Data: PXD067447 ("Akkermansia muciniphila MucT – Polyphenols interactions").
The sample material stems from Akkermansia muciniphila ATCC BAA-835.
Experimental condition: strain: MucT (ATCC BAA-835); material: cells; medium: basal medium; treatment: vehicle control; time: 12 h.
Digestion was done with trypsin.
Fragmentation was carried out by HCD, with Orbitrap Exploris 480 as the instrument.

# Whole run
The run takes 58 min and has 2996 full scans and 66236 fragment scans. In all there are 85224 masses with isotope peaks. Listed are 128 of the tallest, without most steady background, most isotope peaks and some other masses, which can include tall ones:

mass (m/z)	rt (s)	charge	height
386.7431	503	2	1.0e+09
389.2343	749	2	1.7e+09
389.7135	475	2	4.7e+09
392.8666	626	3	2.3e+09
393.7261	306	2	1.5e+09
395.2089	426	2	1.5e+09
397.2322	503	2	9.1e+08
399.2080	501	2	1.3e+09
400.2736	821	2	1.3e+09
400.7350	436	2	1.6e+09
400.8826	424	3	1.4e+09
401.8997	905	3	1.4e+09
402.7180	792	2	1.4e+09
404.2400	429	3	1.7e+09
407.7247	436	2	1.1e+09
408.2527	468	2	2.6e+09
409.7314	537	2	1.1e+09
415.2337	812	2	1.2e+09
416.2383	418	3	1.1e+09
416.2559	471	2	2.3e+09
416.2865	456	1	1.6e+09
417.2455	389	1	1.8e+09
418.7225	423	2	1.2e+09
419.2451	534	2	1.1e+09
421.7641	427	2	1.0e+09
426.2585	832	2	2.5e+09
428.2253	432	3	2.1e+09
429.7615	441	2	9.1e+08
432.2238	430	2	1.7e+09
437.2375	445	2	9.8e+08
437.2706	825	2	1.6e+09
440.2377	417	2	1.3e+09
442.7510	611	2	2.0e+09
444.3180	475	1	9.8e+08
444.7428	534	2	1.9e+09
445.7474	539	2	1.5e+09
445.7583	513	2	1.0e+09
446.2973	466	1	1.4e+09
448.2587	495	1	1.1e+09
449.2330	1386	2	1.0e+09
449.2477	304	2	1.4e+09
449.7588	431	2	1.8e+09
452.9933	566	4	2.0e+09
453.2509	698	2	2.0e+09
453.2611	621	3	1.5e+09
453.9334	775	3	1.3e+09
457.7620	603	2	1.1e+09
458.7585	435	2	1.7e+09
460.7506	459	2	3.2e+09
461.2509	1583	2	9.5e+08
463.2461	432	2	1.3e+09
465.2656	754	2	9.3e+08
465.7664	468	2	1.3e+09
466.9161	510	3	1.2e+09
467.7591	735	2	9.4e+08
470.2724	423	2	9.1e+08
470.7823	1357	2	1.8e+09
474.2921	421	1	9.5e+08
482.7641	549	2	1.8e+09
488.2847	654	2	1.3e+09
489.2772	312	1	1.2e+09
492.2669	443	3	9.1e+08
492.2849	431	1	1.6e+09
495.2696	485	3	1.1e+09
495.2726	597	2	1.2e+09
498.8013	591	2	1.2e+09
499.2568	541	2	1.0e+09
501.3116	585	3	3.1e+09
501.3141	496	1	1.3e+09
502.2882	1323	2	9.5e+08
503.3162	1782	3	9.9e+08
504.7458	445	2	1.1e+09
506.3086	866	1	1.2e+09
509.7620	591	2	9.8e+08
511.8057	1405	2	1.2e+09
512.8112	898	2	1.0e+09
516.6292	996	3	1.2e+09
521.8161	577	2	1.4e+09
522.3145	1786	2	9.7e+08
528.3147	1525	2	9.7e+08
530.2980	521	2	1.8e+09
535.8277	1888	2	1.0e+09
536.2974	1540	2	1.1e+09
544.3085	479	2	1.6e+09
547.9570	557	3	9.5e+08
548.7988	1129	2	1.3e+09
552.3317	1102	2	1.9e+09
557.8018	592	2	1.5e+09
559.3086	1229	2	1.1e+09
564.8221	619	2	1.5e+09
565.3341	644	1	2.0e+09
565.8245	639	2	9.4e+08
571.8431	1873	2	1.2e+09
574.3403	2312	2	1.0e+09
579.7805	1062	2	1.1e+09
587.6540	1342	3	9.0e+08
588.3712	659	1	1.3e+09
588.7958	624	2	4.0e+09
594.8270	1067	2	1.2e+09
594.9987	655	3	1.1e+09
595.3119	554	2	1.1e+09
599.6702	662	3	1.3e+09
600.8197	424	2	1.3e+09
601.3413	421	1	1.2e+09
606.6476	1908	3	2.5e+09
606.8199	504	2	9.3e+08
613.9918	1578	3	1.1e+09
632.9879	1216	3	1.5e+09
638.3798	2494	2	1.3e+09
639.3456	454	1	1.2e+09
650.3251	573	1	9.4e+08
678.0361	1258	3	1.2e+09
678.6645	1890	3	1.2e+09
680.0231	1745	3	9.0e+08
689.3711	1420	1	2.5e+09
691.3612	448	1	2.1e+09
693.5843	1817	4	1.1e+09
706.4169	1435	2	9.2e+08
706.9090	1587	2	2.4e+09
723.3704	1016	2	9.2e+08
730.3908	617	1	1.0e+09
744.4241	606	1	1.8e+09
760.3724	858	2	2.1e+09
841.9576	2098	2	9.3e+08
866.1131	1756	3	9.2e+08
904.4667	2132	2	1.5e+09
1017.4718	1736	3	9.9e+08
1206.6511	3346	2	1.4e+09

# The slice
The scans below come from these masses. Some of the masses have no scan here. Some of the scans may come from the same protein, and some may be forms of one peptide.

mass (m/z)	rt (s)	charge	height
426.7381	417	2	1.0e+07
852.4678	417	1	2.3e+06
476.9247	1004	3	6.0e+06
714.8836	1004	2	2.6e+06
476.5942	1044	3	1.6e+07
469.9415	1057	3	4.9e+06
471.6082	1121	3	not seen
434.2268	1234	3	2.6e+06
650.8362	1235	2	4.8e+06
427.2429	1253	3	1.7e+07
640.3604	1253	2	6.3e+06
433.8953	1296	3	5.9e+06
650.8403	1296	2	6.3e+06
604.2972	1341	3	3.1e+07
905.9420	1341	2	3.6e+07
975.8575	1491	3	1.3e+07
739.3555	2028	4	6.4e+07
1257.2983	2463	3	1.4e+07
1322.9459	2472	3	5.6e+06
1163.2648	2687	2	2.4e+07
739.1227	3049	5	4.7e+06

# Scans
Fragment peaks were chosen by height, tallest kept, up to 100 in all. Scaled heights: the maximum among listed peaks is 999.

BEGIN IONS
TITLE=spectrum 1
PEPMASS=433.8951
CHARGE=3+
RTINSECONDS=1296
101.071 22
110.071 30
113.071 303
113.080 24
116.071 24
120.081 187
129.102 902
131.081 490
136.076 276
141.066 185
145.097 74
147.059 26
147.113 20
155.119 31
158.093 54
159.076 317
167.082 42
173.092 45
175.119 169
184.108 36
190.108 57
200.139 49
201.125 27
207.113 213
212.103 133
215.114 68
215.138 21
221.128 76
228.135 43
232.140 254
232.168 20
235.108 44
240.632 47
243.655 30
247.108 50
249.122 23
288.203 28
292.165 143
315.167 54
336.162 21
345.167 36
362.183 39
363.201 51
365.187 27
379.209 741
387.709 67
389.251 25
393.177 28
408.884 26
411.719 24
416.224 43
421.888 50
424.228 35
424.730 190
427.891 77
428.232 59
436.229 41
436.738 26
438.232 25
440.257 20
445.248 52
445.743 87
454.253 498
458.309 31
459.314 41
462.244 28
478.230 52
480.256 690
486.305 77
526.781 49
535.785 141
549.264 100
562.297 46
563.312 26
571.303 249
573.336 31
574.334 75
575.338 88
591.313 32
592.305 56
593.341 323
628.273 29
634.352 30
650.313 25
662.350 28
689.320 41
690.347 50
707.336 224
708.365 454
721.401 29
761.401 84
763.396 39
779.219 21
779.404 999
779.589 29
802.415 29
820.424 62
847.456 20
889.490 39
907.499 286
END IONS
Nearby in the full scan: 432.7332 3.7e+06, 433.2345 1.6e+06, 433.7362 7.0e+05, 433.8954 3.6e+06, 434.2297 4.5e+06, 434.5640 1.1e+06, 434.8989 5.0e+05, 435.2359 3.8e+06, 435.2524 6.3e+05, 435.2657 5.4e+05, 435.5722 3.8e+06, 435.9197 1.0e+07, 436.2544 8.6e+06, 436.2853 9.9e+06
Peak annotations: y(1) +R (175.12); y(2) +G (232.14); y(3) +F (379.21); y(3)++ (190.11); y(4) +T (480.26); y(4)++ (240.63); y(5) +L (593.34); y(6) +D (708.37); y(7) +A (779.40); y(8) +K (907.50); y(8)++ (454.25); y(9)++ +Y (535.79); y(10)++ +A (571.30); b(2) +GT (159.08); b(4) +AY (393.18); b(6) +KA (592.31); b(7) +D (707.34); b(8) +L (820.42); y(1)-NH3 (158.09); y(2)-NH3 (215.11); y(3)-NH3 (362.18); y(4)-H2O (462.24); y(7)-H2O (761.40); y(8)-H2O (889.49); y(8)-H2O++ (445.25); y(8)-NH3++ (445.74); y(9)-H2O++ (526.78); y(10)-H2O++ (562.30); b(2)-H2O (141.07); b(3)-H2O (212.10); b(7)-H2O (689.32); b(7)-H2O++ (345.17); b(8)-H2O (802.42); a(2) (131.08); p-H2O+++ (427.89); TA-CO internal (145.10); TA internal (173.09); KA internal (200.14); AY-CO internal (207.11); LT internal (215.14); TF-CO internal (221.13); AY internal (235.11); TF internal (249.12); YK internal (292.17); KAD internal (315.17); AYK internal (363.20); YKAD internal (478.23); Imm-F (120.08); Imm-Y (136.08)
Peptide call: GTAYKADLTFGR
Confidence: near certain
From: Peptidase S1 and S6 chymotrypsin/Hap (Amuc_0176, B2ULX6)

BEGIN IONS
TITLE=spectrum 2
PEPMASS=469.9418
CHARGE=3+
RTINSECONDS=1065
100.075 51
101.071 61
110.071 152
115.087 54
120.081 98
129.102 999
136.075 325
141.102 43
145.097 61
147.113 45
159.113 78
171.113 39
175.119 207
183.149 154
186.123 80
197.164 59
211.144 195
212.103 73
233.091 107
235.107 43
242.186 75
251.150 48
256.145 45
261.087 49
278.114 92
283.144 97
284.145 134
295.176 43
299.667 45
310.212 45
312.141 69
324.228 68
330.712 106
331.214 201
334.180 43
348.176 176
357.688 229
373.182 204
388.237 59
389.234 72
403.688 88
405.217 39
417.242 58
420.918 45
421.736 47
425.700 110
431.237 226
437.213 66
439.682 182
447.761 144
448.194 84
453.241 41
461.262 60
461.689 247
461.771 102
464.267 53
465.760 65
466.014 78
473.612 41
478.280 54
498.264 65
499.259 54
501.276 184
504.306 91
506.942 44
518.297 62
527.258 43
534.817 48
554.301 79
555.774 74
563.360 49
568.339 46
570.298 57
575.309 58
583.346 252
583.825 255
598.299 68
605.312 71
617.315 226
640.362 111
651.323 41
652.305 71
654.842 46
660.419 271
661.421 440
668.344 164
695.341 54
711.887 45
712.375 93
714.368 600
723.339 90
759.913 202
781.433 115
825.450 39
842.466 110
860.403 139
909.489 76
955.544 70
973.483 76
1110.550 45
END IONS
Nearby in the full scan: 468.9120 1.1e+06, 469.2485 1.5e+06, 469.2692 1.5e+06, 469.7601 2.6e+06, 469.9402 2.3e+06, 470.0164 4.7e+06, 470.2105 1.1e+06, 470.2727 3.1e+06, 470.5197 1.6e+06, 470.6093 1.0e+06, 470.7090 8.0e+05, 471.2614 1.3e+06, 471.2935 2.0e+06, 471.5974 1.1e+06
Peak annotations: y(1) +R (175.12); y(3) +LE (417.24); y(4) +H (554.30); y(5) +N (668.34); y(6) +I (781.43); y(7) +Q (909.49); y(10)++ +GSL (583.83); y(11)++ +I (640.36); b(2) +KI (242.19); y(5)-NH3 (651.32); y(10)-NH3++ (575.31); b(3)-H2O++ (141.10); p-NH3+++ (464.27); Imm-Q (101.07); Imm-H (110.07)
Peptide call: KIGSLQINHLER
Confidence: very likely
From: Uncharacterized protein (Amuc_2155, B2UPT5)
Probably co-isolated: RTDKPNPLLKPWQQR (4+, m/z 470.02): b(3) (373.18); y(3) (431.24); b(4) (501.28); y(4) (617.32); b(6) (712.38); y(5) (714.37); y(6) (842.47); y(7) (955.54)

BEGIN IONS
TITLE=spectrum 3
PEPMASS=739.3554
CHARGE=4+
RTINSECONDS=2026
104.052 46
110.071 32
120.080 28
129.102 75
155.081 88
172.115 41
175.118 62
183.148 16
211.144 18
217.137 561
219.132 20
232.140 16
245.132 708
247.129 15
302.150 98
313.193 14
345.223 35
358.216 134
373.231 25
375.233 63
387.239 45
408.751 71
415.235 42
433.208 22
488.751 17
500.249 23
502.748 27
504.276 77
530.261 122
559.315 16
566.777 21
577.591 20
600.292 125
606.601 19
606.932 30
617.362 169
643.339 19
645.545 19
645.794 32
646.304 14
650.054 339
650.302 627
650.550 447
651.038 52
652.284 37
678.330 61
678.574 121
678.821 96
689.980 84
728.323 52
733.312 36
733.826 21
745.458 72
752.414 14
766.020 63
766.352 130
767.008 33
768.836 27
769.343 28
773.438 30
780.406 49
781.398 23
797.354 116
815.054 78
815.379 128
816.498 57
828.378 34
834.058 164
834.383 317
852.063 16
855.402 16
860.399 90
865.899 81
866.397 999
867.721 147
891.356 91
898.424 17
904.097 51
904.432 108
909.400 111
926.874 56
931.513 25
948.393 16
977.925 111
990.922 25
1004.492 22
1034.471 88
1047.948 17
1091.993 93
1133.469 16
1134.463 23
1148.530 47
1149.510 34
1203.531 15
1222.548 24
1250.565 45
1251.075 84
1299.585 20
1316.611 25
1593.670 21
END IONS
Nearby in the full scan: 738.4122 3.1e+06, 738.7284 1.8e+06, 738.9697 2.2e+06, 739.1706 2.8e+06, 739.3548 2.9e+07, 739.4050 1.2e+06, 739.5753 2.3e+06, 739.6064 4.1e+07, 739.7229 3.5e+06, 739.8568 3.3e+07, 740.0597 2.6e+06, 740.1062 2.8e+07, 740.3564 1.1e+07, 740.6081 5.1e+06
Peak annotations: no assignments
Peptide call: no confident match
Part of the spectrum fits: MLLPGFIDIHSHGAGGCDTCDAKLESLR (4+, m/z 739.86): y(1) (175.12); b(2) (245.13); b(3) (358.22); y(3) (375.23); y(4) (504.28); y(5) (617.36); y(6) (745.46); y(7) (816.50)

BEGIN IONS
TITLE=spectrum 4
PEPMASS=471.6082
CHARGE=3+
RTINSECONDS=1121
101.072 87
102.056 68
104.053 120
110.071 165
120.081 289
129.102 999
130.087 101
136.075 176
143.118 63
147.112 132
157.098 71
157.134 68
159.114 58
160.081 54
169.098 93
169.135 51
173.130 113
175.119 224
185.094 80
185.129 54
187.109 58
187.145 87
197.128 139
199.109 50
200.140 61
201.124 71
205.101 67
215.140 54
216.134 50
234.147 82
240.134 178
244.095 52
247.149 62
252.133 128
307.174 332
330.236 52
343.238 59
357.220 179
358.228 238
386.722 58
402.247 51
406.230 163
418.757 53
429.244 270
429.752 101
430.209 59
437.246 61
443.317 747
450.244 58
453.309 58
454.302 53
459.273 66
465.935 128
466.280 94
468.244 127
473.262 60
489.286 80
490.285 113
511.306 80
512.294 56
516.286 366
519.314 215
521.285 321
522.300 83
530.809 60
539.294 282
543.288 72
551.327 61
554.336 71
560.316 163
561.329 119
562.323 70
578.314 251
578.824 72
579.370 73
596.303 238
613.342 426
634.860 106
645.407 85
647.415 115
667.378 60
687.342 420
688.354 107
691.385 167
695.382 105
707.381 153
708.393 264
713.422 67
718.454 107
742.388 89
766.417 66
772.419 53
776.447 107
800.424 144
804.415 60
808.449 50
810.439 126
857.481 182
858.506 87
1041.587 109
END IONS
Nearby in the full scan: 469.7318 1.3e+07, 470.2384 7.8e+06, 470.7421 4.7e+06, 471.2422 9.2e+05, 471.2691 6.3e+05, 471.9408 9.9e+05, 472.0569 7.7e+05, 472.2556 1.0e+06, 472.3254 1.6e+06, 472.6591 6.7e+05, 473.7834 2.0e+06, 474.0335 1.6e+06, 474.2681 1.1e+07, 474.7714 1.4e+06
Peak annotations: no assignments
Peptide call: no confident match

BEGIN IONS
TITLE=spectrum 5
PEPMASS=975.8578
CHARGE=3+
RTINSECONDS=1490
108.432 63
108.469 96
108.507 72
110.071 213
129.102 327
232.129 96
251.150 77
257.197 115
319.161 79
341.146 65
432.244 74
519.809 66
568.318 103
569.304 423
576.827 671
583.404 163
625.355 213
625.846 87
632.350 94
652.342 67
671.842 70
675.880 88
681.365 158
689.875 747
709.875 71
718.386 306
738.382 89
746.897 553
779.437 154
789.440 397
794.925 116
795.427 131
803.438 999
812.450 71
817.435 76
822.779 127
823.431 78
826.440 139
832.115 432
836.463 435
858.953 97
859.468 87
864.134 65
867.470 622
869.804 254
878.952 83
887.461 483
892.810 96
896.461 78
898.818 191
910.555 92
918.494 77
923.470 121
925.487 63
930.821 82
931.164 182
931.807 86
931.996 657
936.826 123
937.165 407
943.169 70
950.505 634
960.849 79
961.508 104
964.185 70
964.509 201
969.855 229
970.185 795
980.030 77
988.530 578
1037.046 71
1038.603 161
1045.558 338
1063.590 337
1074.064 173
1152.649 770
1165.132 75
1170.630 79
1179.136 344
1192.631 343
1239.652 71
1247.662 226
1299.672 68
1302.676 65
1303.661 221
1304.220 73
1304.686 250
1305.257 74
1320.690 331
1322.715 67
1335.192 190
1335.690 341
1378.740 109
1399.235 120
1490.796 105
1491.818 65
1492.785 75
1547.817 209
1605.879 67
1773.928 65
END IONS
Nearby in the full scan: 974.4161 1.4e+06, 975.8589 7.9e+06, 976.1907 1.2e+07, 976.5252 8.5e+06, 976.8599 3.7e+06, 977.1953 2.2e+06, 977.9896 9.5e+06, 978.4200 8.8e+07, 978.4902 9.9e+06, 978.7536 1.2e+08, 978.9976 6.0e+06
Peak annotations: no assignments
Peptide call: none found

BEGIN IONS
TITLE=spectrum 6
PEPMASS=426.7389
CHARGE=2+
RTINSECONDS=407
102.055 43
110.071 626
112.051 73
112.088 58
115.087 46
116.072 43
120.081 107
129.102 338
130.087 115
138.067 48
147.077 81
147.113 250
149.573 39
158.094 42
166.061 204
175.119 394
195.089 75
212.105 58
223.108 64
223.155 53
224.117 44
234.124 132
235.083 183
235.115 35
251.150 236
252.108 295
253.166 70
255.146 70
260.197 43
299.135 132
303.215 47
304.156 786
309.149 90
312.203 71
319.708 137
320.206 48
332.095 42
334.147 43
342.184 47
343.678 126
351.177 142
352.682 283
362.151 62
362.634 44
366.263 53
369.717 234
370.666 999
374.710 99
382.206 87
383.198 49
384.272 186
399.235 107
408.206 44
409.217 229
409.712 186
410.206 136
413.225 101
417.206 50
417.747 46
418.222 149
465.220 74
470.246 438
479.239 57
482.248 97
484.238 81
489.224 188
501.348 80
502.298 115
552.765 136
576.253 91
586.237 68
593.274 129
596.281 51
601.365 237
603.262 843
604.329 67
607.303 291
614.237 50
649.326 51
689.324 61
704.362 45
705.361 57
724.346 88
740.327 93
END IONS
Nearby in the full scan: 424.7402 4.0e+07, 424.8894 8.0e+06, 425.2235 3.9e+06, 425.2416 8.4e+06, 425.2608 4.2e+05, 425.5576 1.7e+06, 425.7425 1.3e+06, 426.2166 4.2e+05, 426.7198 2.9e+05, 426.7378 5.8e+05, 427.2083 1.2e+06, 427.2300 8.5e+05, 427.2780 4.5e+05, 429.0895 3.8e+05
Peak annotations: y(1) +K (147.11); y(2) +I (260.20); y(4) +NQ (502.30); y(5) +V (601.37); y(6)++ +H (369.72); b(2) +NH (252.11); b(3) +V (351.18); b(4) +N (465.22); b(5) +Q (593.27); y(1)-H2O (129.10); y(1)-NH3 (130.09); b(2)-NH3 (235.08); b(3)-NH3 (334.15); b(5)-NH3 (576.25); a(2) (224.12); p-NH3++ (418.22); Imm-H (110.07)
Peptide call: NHVNQIK
Confidence: near certain
From: Uncharacterized protein (Amuc_2155, B2UPT5)
Probably co-isolated: IHNNCPR (2+, m/z 427.21): y(1) (175.12); b(2) (251.15); b(4) (479.24); y(4) (489.22); y(5) (603.26); y(6) (740.33)

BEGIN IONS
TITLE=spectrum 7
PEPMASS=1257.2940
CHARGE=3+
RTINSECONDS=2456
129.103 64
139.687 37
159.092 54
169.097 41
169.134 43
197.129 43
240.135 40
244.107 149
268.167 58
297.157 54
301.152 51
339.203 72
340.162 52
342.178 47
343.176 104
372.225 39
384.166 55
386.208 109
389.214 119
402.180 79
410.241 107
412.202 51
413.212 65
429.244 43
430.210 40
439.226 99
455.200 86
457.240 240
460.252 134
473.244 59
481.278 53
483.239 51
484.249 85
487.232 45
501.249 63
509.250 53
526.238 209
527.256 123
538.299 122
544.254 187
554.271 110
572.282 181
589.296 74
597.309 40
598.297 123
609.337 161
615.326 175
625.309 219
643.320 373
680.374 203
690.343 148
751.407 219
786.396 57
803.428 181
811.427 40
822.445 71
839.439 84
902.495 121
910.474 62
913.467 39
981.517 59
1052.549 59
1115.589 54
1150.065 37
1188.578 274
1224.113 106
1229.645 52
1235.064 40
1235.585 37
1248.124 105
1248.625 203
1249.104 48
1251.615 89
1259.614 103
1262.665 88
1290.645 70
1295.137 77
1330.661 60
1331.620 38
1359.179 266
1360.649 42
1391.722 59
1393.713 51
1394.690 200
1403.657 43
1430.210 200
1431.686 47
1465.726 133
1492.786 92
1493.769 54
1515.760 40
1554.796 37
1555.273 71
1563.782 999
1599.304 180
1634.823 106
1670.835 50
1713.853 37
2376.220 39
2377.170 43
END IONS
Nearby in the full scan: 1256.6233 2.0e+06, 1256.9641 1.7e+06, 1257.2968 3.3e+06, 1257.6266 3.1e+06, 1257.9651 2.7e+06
Peak annotations: no assignments
Peptide call: unassigned

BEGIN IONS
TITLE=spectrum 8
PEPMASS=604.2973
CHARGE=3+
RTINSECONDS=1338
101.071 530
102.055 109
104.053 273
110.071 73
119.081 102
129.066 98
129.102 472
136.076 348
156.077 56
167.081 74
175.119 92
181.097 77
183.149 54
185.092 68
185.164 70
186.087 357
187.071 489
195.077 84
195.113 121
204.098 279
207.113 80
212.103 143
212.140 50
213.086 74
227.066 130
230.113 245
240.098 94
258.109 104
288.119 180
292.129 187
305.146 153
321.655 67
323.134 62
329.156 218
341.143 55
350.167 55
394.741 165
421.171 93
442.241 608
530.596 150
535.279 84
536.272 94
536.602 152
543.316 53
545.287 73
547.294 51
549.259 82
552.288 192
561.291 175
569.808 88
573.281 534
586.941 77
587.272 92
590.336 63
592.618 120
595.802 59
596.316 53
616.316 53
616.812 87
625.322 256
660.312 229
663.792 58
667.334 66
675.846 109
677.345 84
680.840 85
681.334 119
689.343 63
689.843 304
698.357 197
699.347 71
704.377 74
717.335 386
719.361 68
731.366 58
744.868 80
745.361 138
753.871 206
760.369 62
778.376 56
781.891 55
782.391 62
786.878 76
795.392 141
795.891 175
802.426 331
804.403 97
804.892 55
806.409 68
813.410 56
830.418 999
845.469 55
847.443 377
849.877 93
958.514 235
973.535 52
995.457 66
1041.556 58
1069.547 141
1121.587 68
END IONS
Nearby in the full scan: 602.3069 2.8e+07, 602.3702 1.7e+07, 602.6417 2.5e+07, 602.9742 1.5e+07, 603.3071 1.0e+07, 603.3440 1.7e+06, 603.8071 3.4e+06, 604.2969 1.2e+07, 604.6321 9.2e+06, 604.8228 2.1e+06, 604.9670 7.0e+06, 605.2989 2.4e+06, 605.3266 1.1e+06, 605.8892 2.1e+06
Peak annotations: y(2) +QG (204.10); y(3) +T (305.15); b(3) +RGD (329.16); b(4) +L (442.24); b(5) +M (573.28); b(6) +S (660.31); b(7) +G (717.34); b(8) +L (830.42); b(9) +K (958.51); b(10) +Y (1121.59); b(10)++ (561.29); b(11)++ +Q (625.32); b(12)++ +E (689.84); b(13)++ +Q (753.87); b(14)++ +T (804.40); y(2)-H2O (186.09); y(2)-NH3 (187.07); y(3)-NH3 (288.12); b(3)-H2O++ (156.08); b(6)-H2O++ (321.66); b(7)-H2O++ (350.17); b(10)-H2O++ (552.29); b(11)-H2O++ (616.32); b(11)-NH3++ (616.81); b(12)-H2O++ (680.84); b(12)-NH3++ (681.33); b(13)-H2O++ (744.87); b(13)-NH3++ (745.36); b(14)-H2O++ (795.39); a(5) (545.29); a(7) (689.34); a(8) (802.43); QT-H2O internal (212.10); QT internal (230.11); QE-H2O internal (240.10); QE internal (258.11); YQ internal (292.13); YQE internal (421.17); Imm-Q (101.07); Imm-E (102.06); Imm-M (104.05); Imm-Y (136.08); b(14)-H2O++ isotope (795.89)
Peptide call: RGDLMSGLKYQEQTQG
Confidence: near certain
From: Peptidase S1 and S6 chymotrypsin/Hap (Amuc_0176, B2ULX6)

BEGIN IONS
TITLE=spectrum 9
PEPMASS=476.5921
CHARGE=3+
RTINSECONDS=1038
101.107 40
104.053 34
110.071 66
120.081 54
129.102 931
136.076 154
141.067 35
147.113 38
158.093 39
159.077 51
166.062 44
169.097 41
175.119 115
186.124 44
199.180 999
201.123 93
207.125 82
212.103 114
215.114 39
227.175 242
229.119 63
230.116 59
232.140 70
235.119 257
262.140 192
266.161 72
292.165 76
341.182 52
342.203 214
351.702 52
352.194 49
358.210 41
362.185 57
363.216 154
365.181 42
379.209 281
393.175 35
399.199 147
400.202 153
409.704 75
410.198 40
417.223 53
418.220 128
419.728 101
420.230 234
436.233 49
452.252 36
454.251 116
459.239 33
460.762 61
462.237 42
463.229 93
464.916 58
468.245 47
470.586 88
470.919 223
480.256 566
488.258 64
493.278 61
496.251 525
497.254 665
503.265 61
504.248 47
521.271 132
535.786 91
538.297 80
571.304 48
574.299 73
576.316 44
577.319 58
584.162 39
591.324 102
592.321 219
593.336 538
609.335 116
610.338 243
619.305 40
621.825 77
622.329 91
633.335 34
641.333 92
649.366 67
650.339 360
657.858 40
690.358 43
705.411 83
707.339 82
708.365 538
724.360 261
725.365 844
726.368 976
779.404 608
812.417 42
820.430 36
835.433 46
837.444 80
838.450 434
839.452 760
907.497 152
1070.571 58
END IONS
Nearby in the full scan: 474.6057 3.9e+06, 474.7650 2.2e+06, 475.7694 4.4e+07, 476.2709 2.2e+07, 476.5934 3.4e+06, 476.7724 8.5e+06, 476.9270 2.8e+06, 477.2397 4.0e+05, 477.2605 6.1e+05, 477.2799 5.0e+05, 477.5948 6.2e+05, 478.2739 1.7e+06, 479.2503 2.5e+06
Relative to scan 1, the neutral mass is about 128.09 Da heavier. Recurring here: that scan's y(4), y(5), y(6), y(7), y(8), y(8)++, y(9)++ and y(10)++. Shifted by that mass: scan 1's b(4) to 521.27 (b(5) here), b(7) to 835.43 (b(8) here).
Peak annotations: y(1) +R (175.12); y(2) +G (232.14); y(3) +F (379.21); y(4) +T (480.26); y(5) +L (593.34); y(6) +D (708.37); y(7) +A (779.40); y(8) +K (907.50); y(8)++ (454.25); y(9) +Y (1070.57); y(9)++ (535.79); y(10)++ +A (571.30); y(11)++ +T (621.83); y(12)++ +G (650.34); b(2) +KG (186.12); b(4) +TA (358.21); b(5) +Y (521.27); b(6) +K (649.37); b(8) +AD (835.43); b(8)++ (418.22); y(1)-NH3 (158.09); y(2)-NH3 (215.11); y(3)-NH3 (362.19); y(4)-NH3 (463.23); y(5)-NH3 (576.32); y(6)-H2O (690.36); y(12)-H2O++ (641.33); b(2)-NH3 (169.10); b(4)-NH3 (341.18); b(5)-H2O (503.27); b(5)-NH3 (504.25); b(7)-H2O++ (351.70); b(7)-NH3++ (352.19); b(8)-NH3++ (409.70); a(1) (101.11); a(5) (493.28); p-H2O+++ (470.59); p-NH3+++ (470.92); GTAY internal (393.18); Imm-F (120.08); Imm-Y (136.08); y(11)++ isotope (622.33)
Peptide call: KGTAYKADLTFGR
Confidence: near certain
From: Peptidase S1 and S6 chymotrypsin/Hap (Amuc_0176, B2ULX6)

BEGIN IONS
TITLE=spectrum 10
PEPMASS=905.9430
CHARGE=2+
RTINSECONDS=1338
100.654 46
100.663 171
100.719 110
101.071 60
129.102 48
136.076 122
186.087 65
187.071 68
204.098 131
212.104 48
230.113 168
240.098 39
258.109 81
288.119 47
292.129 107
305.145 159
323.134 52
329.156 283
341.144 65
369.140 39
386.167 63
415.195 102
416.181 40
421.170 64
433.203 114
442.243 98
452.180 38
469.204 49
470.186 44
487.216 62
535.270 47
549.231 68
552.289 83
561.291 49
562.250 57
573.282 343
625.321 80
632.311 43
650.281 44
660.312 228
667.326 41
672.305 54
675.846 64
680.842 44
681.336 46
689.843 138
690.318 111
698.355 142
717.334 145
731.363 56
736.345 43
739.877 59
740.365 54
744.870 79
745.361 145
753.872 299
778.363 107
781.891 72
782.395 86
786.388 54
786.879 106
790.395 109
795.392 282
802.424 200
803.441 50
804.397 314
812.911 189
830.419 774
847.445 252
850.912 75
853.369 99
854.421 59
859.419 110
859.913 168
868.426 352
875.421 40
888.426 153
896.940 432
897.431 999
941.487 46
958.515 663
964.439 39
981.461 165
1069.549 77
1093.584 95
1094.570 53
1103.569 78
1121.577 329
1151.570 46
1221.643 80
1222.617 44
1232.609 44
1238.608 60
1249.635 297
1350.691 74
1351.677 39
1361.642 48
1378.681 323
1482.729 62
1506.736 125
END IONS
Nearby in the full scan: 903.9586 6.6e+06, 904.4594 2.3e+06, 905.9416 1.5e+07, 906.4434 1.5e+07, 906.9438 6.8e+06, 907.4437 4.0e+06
Same neutral mass as scan 8, in a different charge state and at about the same time. The peaks in common include that scan's b(10), b(10)++, b(11)++, b(12)++, b(13)++, b(14)++, y(2) and y(3).
Peak annotations: y(2) +QG (204.10); y(3) +T (305.15); y(4) +Q (433.20); y(5) +E (562.25); y(7) +YQ (853.37); y(8) +K (981.46); y(10) +GL (1151.57); y(11) +S (1238.61); y(13) +LM (1482.73); b(3) +RGD (329.16); b(4) +L (442.24); b(5) +M (573.28); b(6) +S (660.31); b(7) +G (717.33); b(8) +L (830.42); b(9) +K (958.52); b(10) +Y (1121.58); b(10)++ (561.29); b(11) +Q (1249.64); b(11)++ (625.32); b(12) +E (1378.68); b(12)++ (689.84); b(13) +Q (1506.74); b(13)++ (753.87); b(14)++ +T (804.40); b(15)++ +Q (868.43); y(2)-H2O (186.09); y(2)-NH3 (187.07); y(3)-NH3 (288.12); y(4)-H2O (415.20); y(4)-NH3 (416.18); y(8)-NH3 (964.44); b(9)-NH3 (941.49); b(10)-H2O (1103.57); b(10)-H2O++ (552.29); b(11)-NH3 (1232.61); b(12)-NH3 (1361.64); b(12)-H2O++ (680.84); b(12)-NH3++ (681.34); b(13)-H2O++ (744.87); b(13)-NH3++ (745.36); b(14)-H2O++ (795.39); b(15)-H2O++ (859.42); b(15)-NH3++ (859.91); a(8) (802.42); a(10) (1093.58); a(11) (1221.64); a(12) (1350.69); p-H2O++ (896.94); p-NH3++ (897.43); QT-H2O internal (212.10); QT internal (230.11); QE-H2O internal (240.10); QE internal (258.11); YQ internal (292.13); QEQ internal (386.17); YQE internal (421.17); QEQT internal (487.22); YQEQ internal (549.23); Imm-Q (101.07); Imm-Y (136.08)
Peptide call: RGDLMSGLKYQEQTQG
Confidence: near certain
From: Peptidase S1 and S6 chymotrypsin/Hap (Amuc_0176, B2ULX6)

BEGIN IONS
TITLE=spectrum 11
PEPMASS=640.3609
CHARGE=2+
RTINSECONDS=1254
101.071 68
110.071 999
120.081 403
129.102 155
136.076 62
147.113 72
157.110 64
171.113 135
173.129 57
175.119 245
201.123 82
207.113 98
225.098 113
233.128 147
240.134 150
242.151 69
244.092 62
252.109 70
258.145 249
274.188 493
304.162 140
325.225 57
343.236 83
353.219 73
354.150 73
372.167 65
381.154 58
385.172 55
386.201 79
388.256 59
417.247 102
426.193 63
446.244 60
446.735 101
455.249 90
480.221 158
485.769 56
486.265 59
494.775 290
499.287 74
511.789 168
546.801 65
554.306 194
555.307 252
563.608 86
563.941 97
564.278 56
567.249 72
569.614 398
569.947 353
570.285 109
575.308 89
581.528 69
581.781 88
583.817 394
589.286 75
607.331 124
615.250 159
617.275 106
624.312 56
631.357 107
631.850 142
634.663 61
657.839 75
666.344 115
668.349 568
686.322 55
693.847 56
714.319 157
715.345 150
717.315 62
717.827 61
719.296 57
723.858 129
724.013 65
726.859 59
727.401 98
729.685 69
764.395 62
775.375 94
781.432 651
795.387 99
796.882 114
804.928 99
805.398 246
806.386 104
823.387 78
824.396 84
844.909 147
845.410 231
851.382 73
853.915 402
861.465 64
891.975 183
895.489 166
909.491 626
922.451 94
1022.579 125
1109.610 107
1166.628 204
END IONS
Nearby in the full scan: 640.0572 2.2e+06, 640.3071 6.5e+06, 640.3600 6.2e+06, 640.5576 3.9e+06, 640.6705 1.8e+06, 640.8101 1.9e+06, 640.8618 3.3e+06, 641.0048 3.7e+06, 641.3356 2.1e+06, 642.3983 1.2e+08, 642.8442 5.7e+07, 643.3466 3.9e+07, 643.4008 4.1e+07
Compared with scan 2, this peptide measures about 128.10 Da lighter. Recurring here: that scan's y(1), y(3), y(4), y(5), y(6), y(7) and y(10)++.
Peak annotations: y(1) +R (175.12); y(2) +E (304.16); y(3) +L (417.25); y(4) +H (554.31); y(5) +N (668.35); y(6) +I (781.43); y(7) +Q (909.49); y(7)++ (455.25); y(8) +L (1022.58); y(8)++ (511.79); y(9) +S (1109.61); y(9)++ (555.31); y(10) +G (1166.63); y(10)++ (583.82); b(2) +IG (171.11); b(3) +S (258.15); b(5) +LQ (499.29); y(1)-H2O (157.11); y(7)-H2O++ (446.24); y(7)-NH3++ (446.74); y(10)-NH3++ (575.31); b(3)-H2O (240.13); b(4)-H2O (353.22); p-H2O++ (631.36); p-NH3++ (631.85); SL-CO internal (173.13); SL internal (201.12); LQ internal (242.15); NH internal (252.11); GSLQ internal (386.20); Imm-Q (101.07); Imm-H (110.07)
Peptide call: IGSLQINHLER
Confidence: near certain
From: Uncharacterized protein (Amuc_2155, B2UPT5)
Probably co-isolated: FSHNEVHPYDEVDWTRRDVR (4+, m/z 640.06): y(2) (274.19); b(3) (372.17); b(5) (615.25); b(6) (714.32); b(7) (851.38)

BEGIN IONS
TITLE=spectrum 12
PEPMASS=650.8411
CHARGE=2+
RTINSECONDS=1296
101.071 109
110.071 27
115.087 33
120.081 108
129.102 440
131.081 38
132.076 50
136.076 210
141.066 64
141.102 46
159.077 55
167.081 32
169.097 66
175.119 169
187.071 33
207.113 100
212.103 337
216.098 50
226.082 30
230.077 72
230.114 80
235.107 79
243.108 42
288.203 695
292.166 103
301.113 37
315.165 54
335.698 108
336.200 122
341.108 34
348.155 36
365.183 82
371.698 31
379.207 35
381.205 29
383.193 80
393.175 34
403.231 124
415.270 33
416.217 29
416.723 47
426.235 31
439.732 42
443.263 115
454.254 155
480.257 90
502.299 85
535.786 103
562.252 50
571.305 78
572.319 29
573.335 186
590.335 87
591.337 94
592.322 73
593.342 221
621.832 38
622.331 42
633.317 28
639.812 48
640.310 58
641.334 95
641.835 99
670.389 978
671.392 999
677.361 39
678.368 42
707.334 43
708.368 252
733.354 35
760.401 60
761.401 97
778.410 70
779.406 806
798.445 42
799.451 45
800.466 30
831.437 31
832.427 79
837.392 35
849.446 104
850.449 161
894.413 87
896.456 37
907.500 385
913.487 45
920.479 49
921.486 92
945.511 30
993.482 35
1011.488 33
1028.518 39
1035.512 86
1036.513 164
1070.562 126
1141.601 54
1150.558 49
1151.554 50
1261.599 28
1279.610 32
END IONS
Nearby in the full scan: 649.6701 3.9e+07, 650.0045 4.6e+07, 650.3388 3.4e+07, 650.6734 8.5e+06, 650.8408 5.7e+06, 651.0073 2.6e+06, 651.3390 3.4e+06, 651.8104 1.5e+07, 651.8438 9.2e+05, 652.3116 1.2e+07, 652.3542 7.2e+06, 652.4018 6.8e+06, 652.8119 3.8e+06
Peak annotations: y(1) +R (175.12); y(3) +FG (379.21); y(4) +T (480.26); y(5) +L (593.34); y(6) +D (708.37); y(7) +A (779.41); y(8) +K (907.50); y(8)++ (454.25); y(9) +Y (1070.56); y(9)++ (535.79); y(10) +A (1141.60); y(10)++ (571.31); y(11)++ +T (621.83); b(2) +GT (159.08); b(3) +A (230.11); b(4) +Y (393.18); b(7) +KAD (707.33); y(7)-H2O (761.40); y(7)-H2O++ (381.21); b(2)-H2O (141.07); b(3)-H2O (212.10); a(2) (131.08); a(4) (365.18); p-H2O++ (641.33); KAD internal (315.17); Imm-F (120.08); Imm-Y (136.08); y(11)++ isotope (622.33); p-H2O++ isotope (641.84)
Peptide call: GTAYKADLTFGR with an M+1 precursor
Confidence: near certain
From: Peptidase S1 and S6 chymotrypsin/Hap (Amuc_0176, B2ULX6)

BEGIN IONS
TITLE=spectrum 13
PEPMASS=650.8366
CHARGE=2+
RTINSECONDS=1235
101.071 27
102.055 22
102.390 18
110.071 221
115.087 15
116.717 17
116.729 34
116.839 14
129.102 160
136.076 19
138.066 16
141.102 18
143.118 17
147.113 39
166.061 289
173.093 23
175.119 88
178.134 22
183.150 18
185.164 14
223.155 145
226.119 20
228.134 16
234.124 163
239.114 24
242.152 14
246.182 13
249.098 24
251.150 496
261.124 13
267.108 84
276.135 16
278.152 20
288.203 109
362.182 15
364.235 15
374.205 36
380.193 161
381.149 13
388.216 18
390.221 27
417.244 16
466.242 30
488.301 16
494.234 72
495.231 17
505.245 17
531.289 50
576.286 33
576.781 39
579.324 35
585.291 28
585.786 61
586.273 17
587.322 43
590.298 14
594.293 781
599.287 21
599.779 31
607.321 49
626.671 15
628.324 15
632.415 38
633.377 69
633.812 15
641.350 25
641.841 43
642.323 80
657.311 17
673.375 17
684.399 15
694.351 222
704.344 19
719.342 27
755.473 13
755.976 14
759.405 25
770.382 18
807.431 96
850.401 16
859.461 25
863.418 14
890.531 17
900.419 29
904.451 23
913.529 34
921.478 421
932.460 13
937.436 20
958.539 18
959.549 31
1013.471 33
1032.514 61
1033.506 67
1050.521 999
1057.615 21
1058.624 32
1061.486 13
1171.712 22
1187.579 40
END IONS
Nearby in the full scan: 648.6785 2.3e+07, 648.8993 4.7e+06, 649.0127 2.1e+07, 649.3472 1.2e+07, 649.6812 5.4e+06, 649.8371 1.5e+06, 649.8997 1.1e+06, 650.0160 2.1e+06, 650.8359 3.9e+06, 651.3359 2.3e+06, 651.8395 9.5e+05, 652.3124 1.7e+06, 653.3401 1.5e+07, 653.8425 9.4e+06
Peak annotations: y(1) +R (175.12); y(2) +L (288.20); y(3) +E (417.24); y(4) +N (531.29); y(5) +Y (694.35); y(6) +I (807.43); y(7) +N (921.48); y(8) +E (1050.52); y(9) +H (1187.58); y(9)++ (594.29); b(2) +IH (251.15); b(3) +E (380.19); b(4) +N (494.23); b(5) +I (607.32); b(6) +Y (770.38); b(8) +NE (1013.47); y(7)-NH3 (904.45); y(8)-H2O (1032.51); y(9)-H2O++ (585.29); b(3)-H2O (362.18); b(5)-NH3 (590.30); a(2) (223.16); a(4) (466.24); a(5) (579.32); p-NH3++ (642.32); NI internal (228.13); HE-CO internal (239.11); HE-H2O internal (249.10); HE internal (267.11); HEN internal (381.15); Imm-E (102.06); Imm-H (110.07); Imm-Y (136.08)
Peptide call: IHENIYNELR
Confidence: near certain
From: Uncharacterized protein (Amuc_2155, B2UPT5)

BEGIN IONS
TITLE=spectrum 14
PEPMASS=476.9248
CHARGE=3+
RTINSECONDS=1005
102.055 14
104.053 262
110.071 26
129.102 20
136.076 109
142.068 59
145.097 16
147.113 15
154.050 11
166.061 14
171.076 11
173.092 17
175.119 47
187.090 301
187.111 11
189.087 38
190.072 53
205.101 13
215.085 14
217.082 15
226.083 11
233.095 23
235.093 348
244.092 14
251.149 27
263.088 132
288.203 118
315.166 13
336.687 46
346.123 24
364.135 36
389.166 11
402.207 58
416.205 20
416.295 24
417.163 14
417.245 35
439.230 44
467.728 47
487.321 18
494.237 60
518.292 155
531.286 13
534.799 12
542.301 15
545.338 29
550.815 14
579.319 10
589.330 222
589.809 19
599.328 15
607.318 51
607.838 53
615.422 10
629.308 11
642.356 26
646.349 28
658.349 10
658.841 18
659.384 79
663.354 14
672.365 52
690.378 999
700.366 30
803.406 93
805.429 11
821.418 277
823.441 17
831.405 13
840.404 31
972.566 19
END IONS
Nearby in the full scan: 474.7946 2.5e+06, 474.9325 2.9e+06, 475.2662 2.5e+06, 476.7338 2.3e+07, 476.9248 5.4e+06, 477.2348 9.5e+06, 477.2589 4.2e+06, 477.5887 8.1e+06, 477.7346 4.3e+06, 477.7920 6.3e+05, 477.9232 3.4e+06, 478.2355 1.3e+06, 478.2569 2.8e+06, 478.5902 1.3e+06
Relative to scan 13, this peptide measures about 128.09 Da heavier. Recurring here: that scan's b(2), b(4) and b(5). Moved by the same mass, divided by the ion's charge: that scan's y(2) to 416.30 (y(3) here), y(3) to 545.34 (y(4) here), y(4) to 659.38 (y(5) here), y(9)++ to 658.35 (y(10)++ here).
Peak annotations: y(1) +K (147.11); y(3) +LR (416.30); y(4) +E (545.34); y(5) +N (659.38); y(9)++ (589.81); y(10)++ +H (658.35); y(10)+++ (439.23); b(2) +IH (251.15); b(4) +EN (494.24); b(5) +I (607.32); y(1)-H2O (129.10); y(5)-NH3 (642.36); y(6)-NH3 (805.43); a(5) (579.32); Imm-E (102.06); Imm-H (110.07); Imm-Y (136.08)
Peptide call: IHENIYNELRK
Confidence: very likely
From: Uncharacterized protein (Amuc_2155, B2UPT5)
Probably co-isolated: MMTATEIR (2+, m/z 476.73): y(1) (175.12); b(2) (263.09); y(2) (288.20); b(3) (364.14); y(3) (417.25); y(4) (518.29); y(5) (589.33); y(6) (690.38); y(7) (821.42)

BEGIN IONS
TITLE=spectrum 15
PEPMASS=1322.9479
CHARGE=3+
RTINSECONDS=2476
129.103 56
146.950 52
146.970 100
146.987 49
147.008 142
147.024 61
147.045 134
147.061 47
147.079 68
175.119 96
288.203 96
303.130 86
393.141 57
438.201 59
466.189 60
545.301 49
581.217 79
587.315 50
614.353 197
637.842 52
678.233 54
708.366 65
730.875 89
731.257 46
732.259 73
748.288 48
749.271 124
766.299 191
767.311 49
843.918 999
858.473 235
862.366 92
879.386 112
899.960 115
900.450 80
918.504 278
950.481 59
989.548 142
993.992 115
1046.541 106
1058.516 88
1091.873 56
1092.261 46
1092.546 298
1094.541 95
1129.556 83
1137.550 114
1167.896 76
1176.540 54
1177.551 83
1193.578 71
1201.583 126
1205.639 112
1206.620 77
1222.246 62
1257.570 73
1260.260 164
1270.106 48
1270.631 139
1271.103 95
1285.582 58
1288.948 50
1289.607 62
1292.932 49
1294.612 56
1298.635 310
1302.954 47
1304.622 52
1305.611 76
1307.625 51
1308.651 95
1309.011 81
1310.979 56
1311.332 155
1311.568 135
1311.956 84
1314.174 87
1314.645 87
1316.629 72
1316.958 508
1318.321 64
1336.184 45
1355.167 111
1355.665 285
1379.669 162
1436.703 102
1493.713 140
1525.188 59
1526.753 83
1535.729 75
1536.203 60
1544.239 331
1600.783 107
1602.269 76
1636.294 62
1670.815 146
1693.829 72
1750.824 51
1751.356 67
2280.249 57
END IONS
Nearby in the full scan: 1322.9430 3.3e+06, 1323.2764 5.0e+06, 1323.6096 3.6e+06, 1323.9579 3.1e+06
Peak annotations: no assignments
Peptide call: none found

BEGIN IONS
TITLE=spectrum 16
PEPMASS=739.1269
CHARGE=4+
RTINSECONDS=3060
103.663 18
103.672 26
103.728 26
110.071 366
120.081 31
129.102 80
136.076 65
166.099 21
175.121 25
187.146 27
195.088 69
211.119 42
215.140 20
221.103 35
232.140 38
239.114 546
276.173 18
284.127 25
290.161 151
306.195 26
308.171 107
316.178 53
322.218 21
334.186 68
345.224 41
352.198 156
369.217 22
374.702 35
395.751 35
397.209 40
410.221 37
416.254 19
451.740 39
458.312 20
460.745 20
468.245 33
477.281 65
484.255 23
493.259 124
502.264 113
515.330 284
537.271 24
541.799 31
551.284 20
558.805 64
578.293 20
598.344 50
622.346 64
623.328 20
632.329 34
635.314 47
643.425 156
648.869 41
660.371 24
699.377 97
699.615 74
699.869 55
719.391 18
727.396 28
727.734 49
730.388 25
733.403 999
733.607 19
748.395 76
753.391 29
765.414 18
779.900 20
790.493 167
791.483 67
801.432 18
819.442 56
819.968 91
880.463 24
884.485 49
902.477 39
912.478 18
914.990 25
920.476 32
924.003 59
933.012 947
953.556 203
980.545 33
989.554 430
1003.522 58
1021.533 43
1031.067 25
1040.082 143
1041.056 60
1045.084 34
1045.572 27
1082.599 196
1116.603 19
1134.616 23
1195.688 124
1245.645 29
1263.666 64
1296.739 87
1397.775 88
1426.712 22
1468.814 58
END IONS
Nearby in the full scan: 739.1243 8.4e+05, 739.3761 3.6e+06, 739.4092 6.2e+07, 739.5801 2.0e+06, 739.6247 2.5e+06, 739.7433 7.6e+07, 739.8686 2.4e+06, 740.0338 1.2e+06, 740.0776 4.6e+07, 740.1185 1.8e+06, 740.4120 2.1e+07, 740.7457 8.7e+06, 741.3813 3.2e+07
Peak annotations: no assignments
Peptide call: unidentified
Part of the spectrum fits: HTLPEGLATTLEYFKGILGR (3+, m/z 739.41): y(1) (175.12); y(2) (232.14); b(2) (239.11); y(3) (345.22); b(3) (352.20); y(4) (458.31); y(5) (515.33); b(5) (578.29); b(6) (635.31); y(6) (643.43); b(7) (748.40); y(7) (790.49); y(8) (953.56); b(10) (1021.53); y(9) (1082.60); b(11) (1134.62); y(10) (1195.69); b(12) (1263.67); y(11) (1296.74); y(12) (1397.78); b(13) (1426.71); y(13) (1468.81)

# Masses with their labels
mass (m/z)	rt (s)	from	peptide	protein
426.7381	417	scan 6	NHVNQIK	Uncharacterized protein (B2UPT5)
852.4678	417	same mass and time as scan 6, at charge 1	NHVNQIK	Uncharacterized protein (B2UPT5)
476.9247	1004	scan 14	IHENIYNELRK	Uncharacterized protein (B2UPT5)
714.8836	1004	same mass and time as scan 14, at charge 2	IHENIYNELRK	Uncharacterized protein (B2UPT5)
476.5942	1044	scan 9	KGTAYKADLTFGR	Peptidase S1 and S6 chymotrypsin/Hap (B2ULX6)
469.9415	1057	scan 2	KIGSLQINHLER	Uncharacterized protein (B2UPT5)
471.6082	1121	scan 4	unassigned	-
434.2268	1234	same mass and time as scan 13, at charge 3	IHENIYNELR	Uncharacterized protein (B2UPT5)
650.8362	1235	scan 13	IHENIYNELR	Uncharacterized protein (B2UPT5)
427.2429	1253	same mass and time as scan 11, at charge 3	IGSLQINHLER	Uncharacterized protein (B2UPT5)
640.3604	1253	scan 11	IGSLQINHLER	Uncharacterized protein (B2UPT5)
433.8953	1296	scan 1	GTAYKADLTFGR	Peptidase S1 and S6 chymotrypsin/Hap (B2ULX6)
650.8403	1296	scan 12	GTAYKADLTFGR with an M+1 precursor	Peptidase S1 and S6 chymotrypsin/Hap (B2ULX6)
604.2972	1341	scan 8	RGDLMSGLKYQEQTQG	Peptidase S1 and S6 chymotrypsin/Hap (B2ULX6)
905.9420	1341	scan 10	RGDLMSGLKYQEQTQG	Peptidase S1 and S6 chymotrypsin/Hap (B2ULX6)
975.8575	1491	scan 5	unassigned	-
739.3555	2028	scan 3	unassigned	-
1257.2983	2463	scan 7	unassigned	-
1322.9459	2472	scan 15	unassigned	-
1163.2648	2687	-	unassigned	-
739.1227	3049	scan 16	unassigned	-

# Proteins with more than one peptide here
- Scans 1, 8, 9, 10 and 12: 3 peptides of Peptidase S1 and S6 chymotrypsin/Hap (Amuc_0176, B2ULX6). These scans cover residues 306-334 of its 334 residues.
- Scans 2, 6, 11, 13 and 14: 5 peptides of Uncharacterized protein (Amuc_2155, B2UPT5). These scans cover residues 102-108, 184-195 and 211-221 of its 228 residues.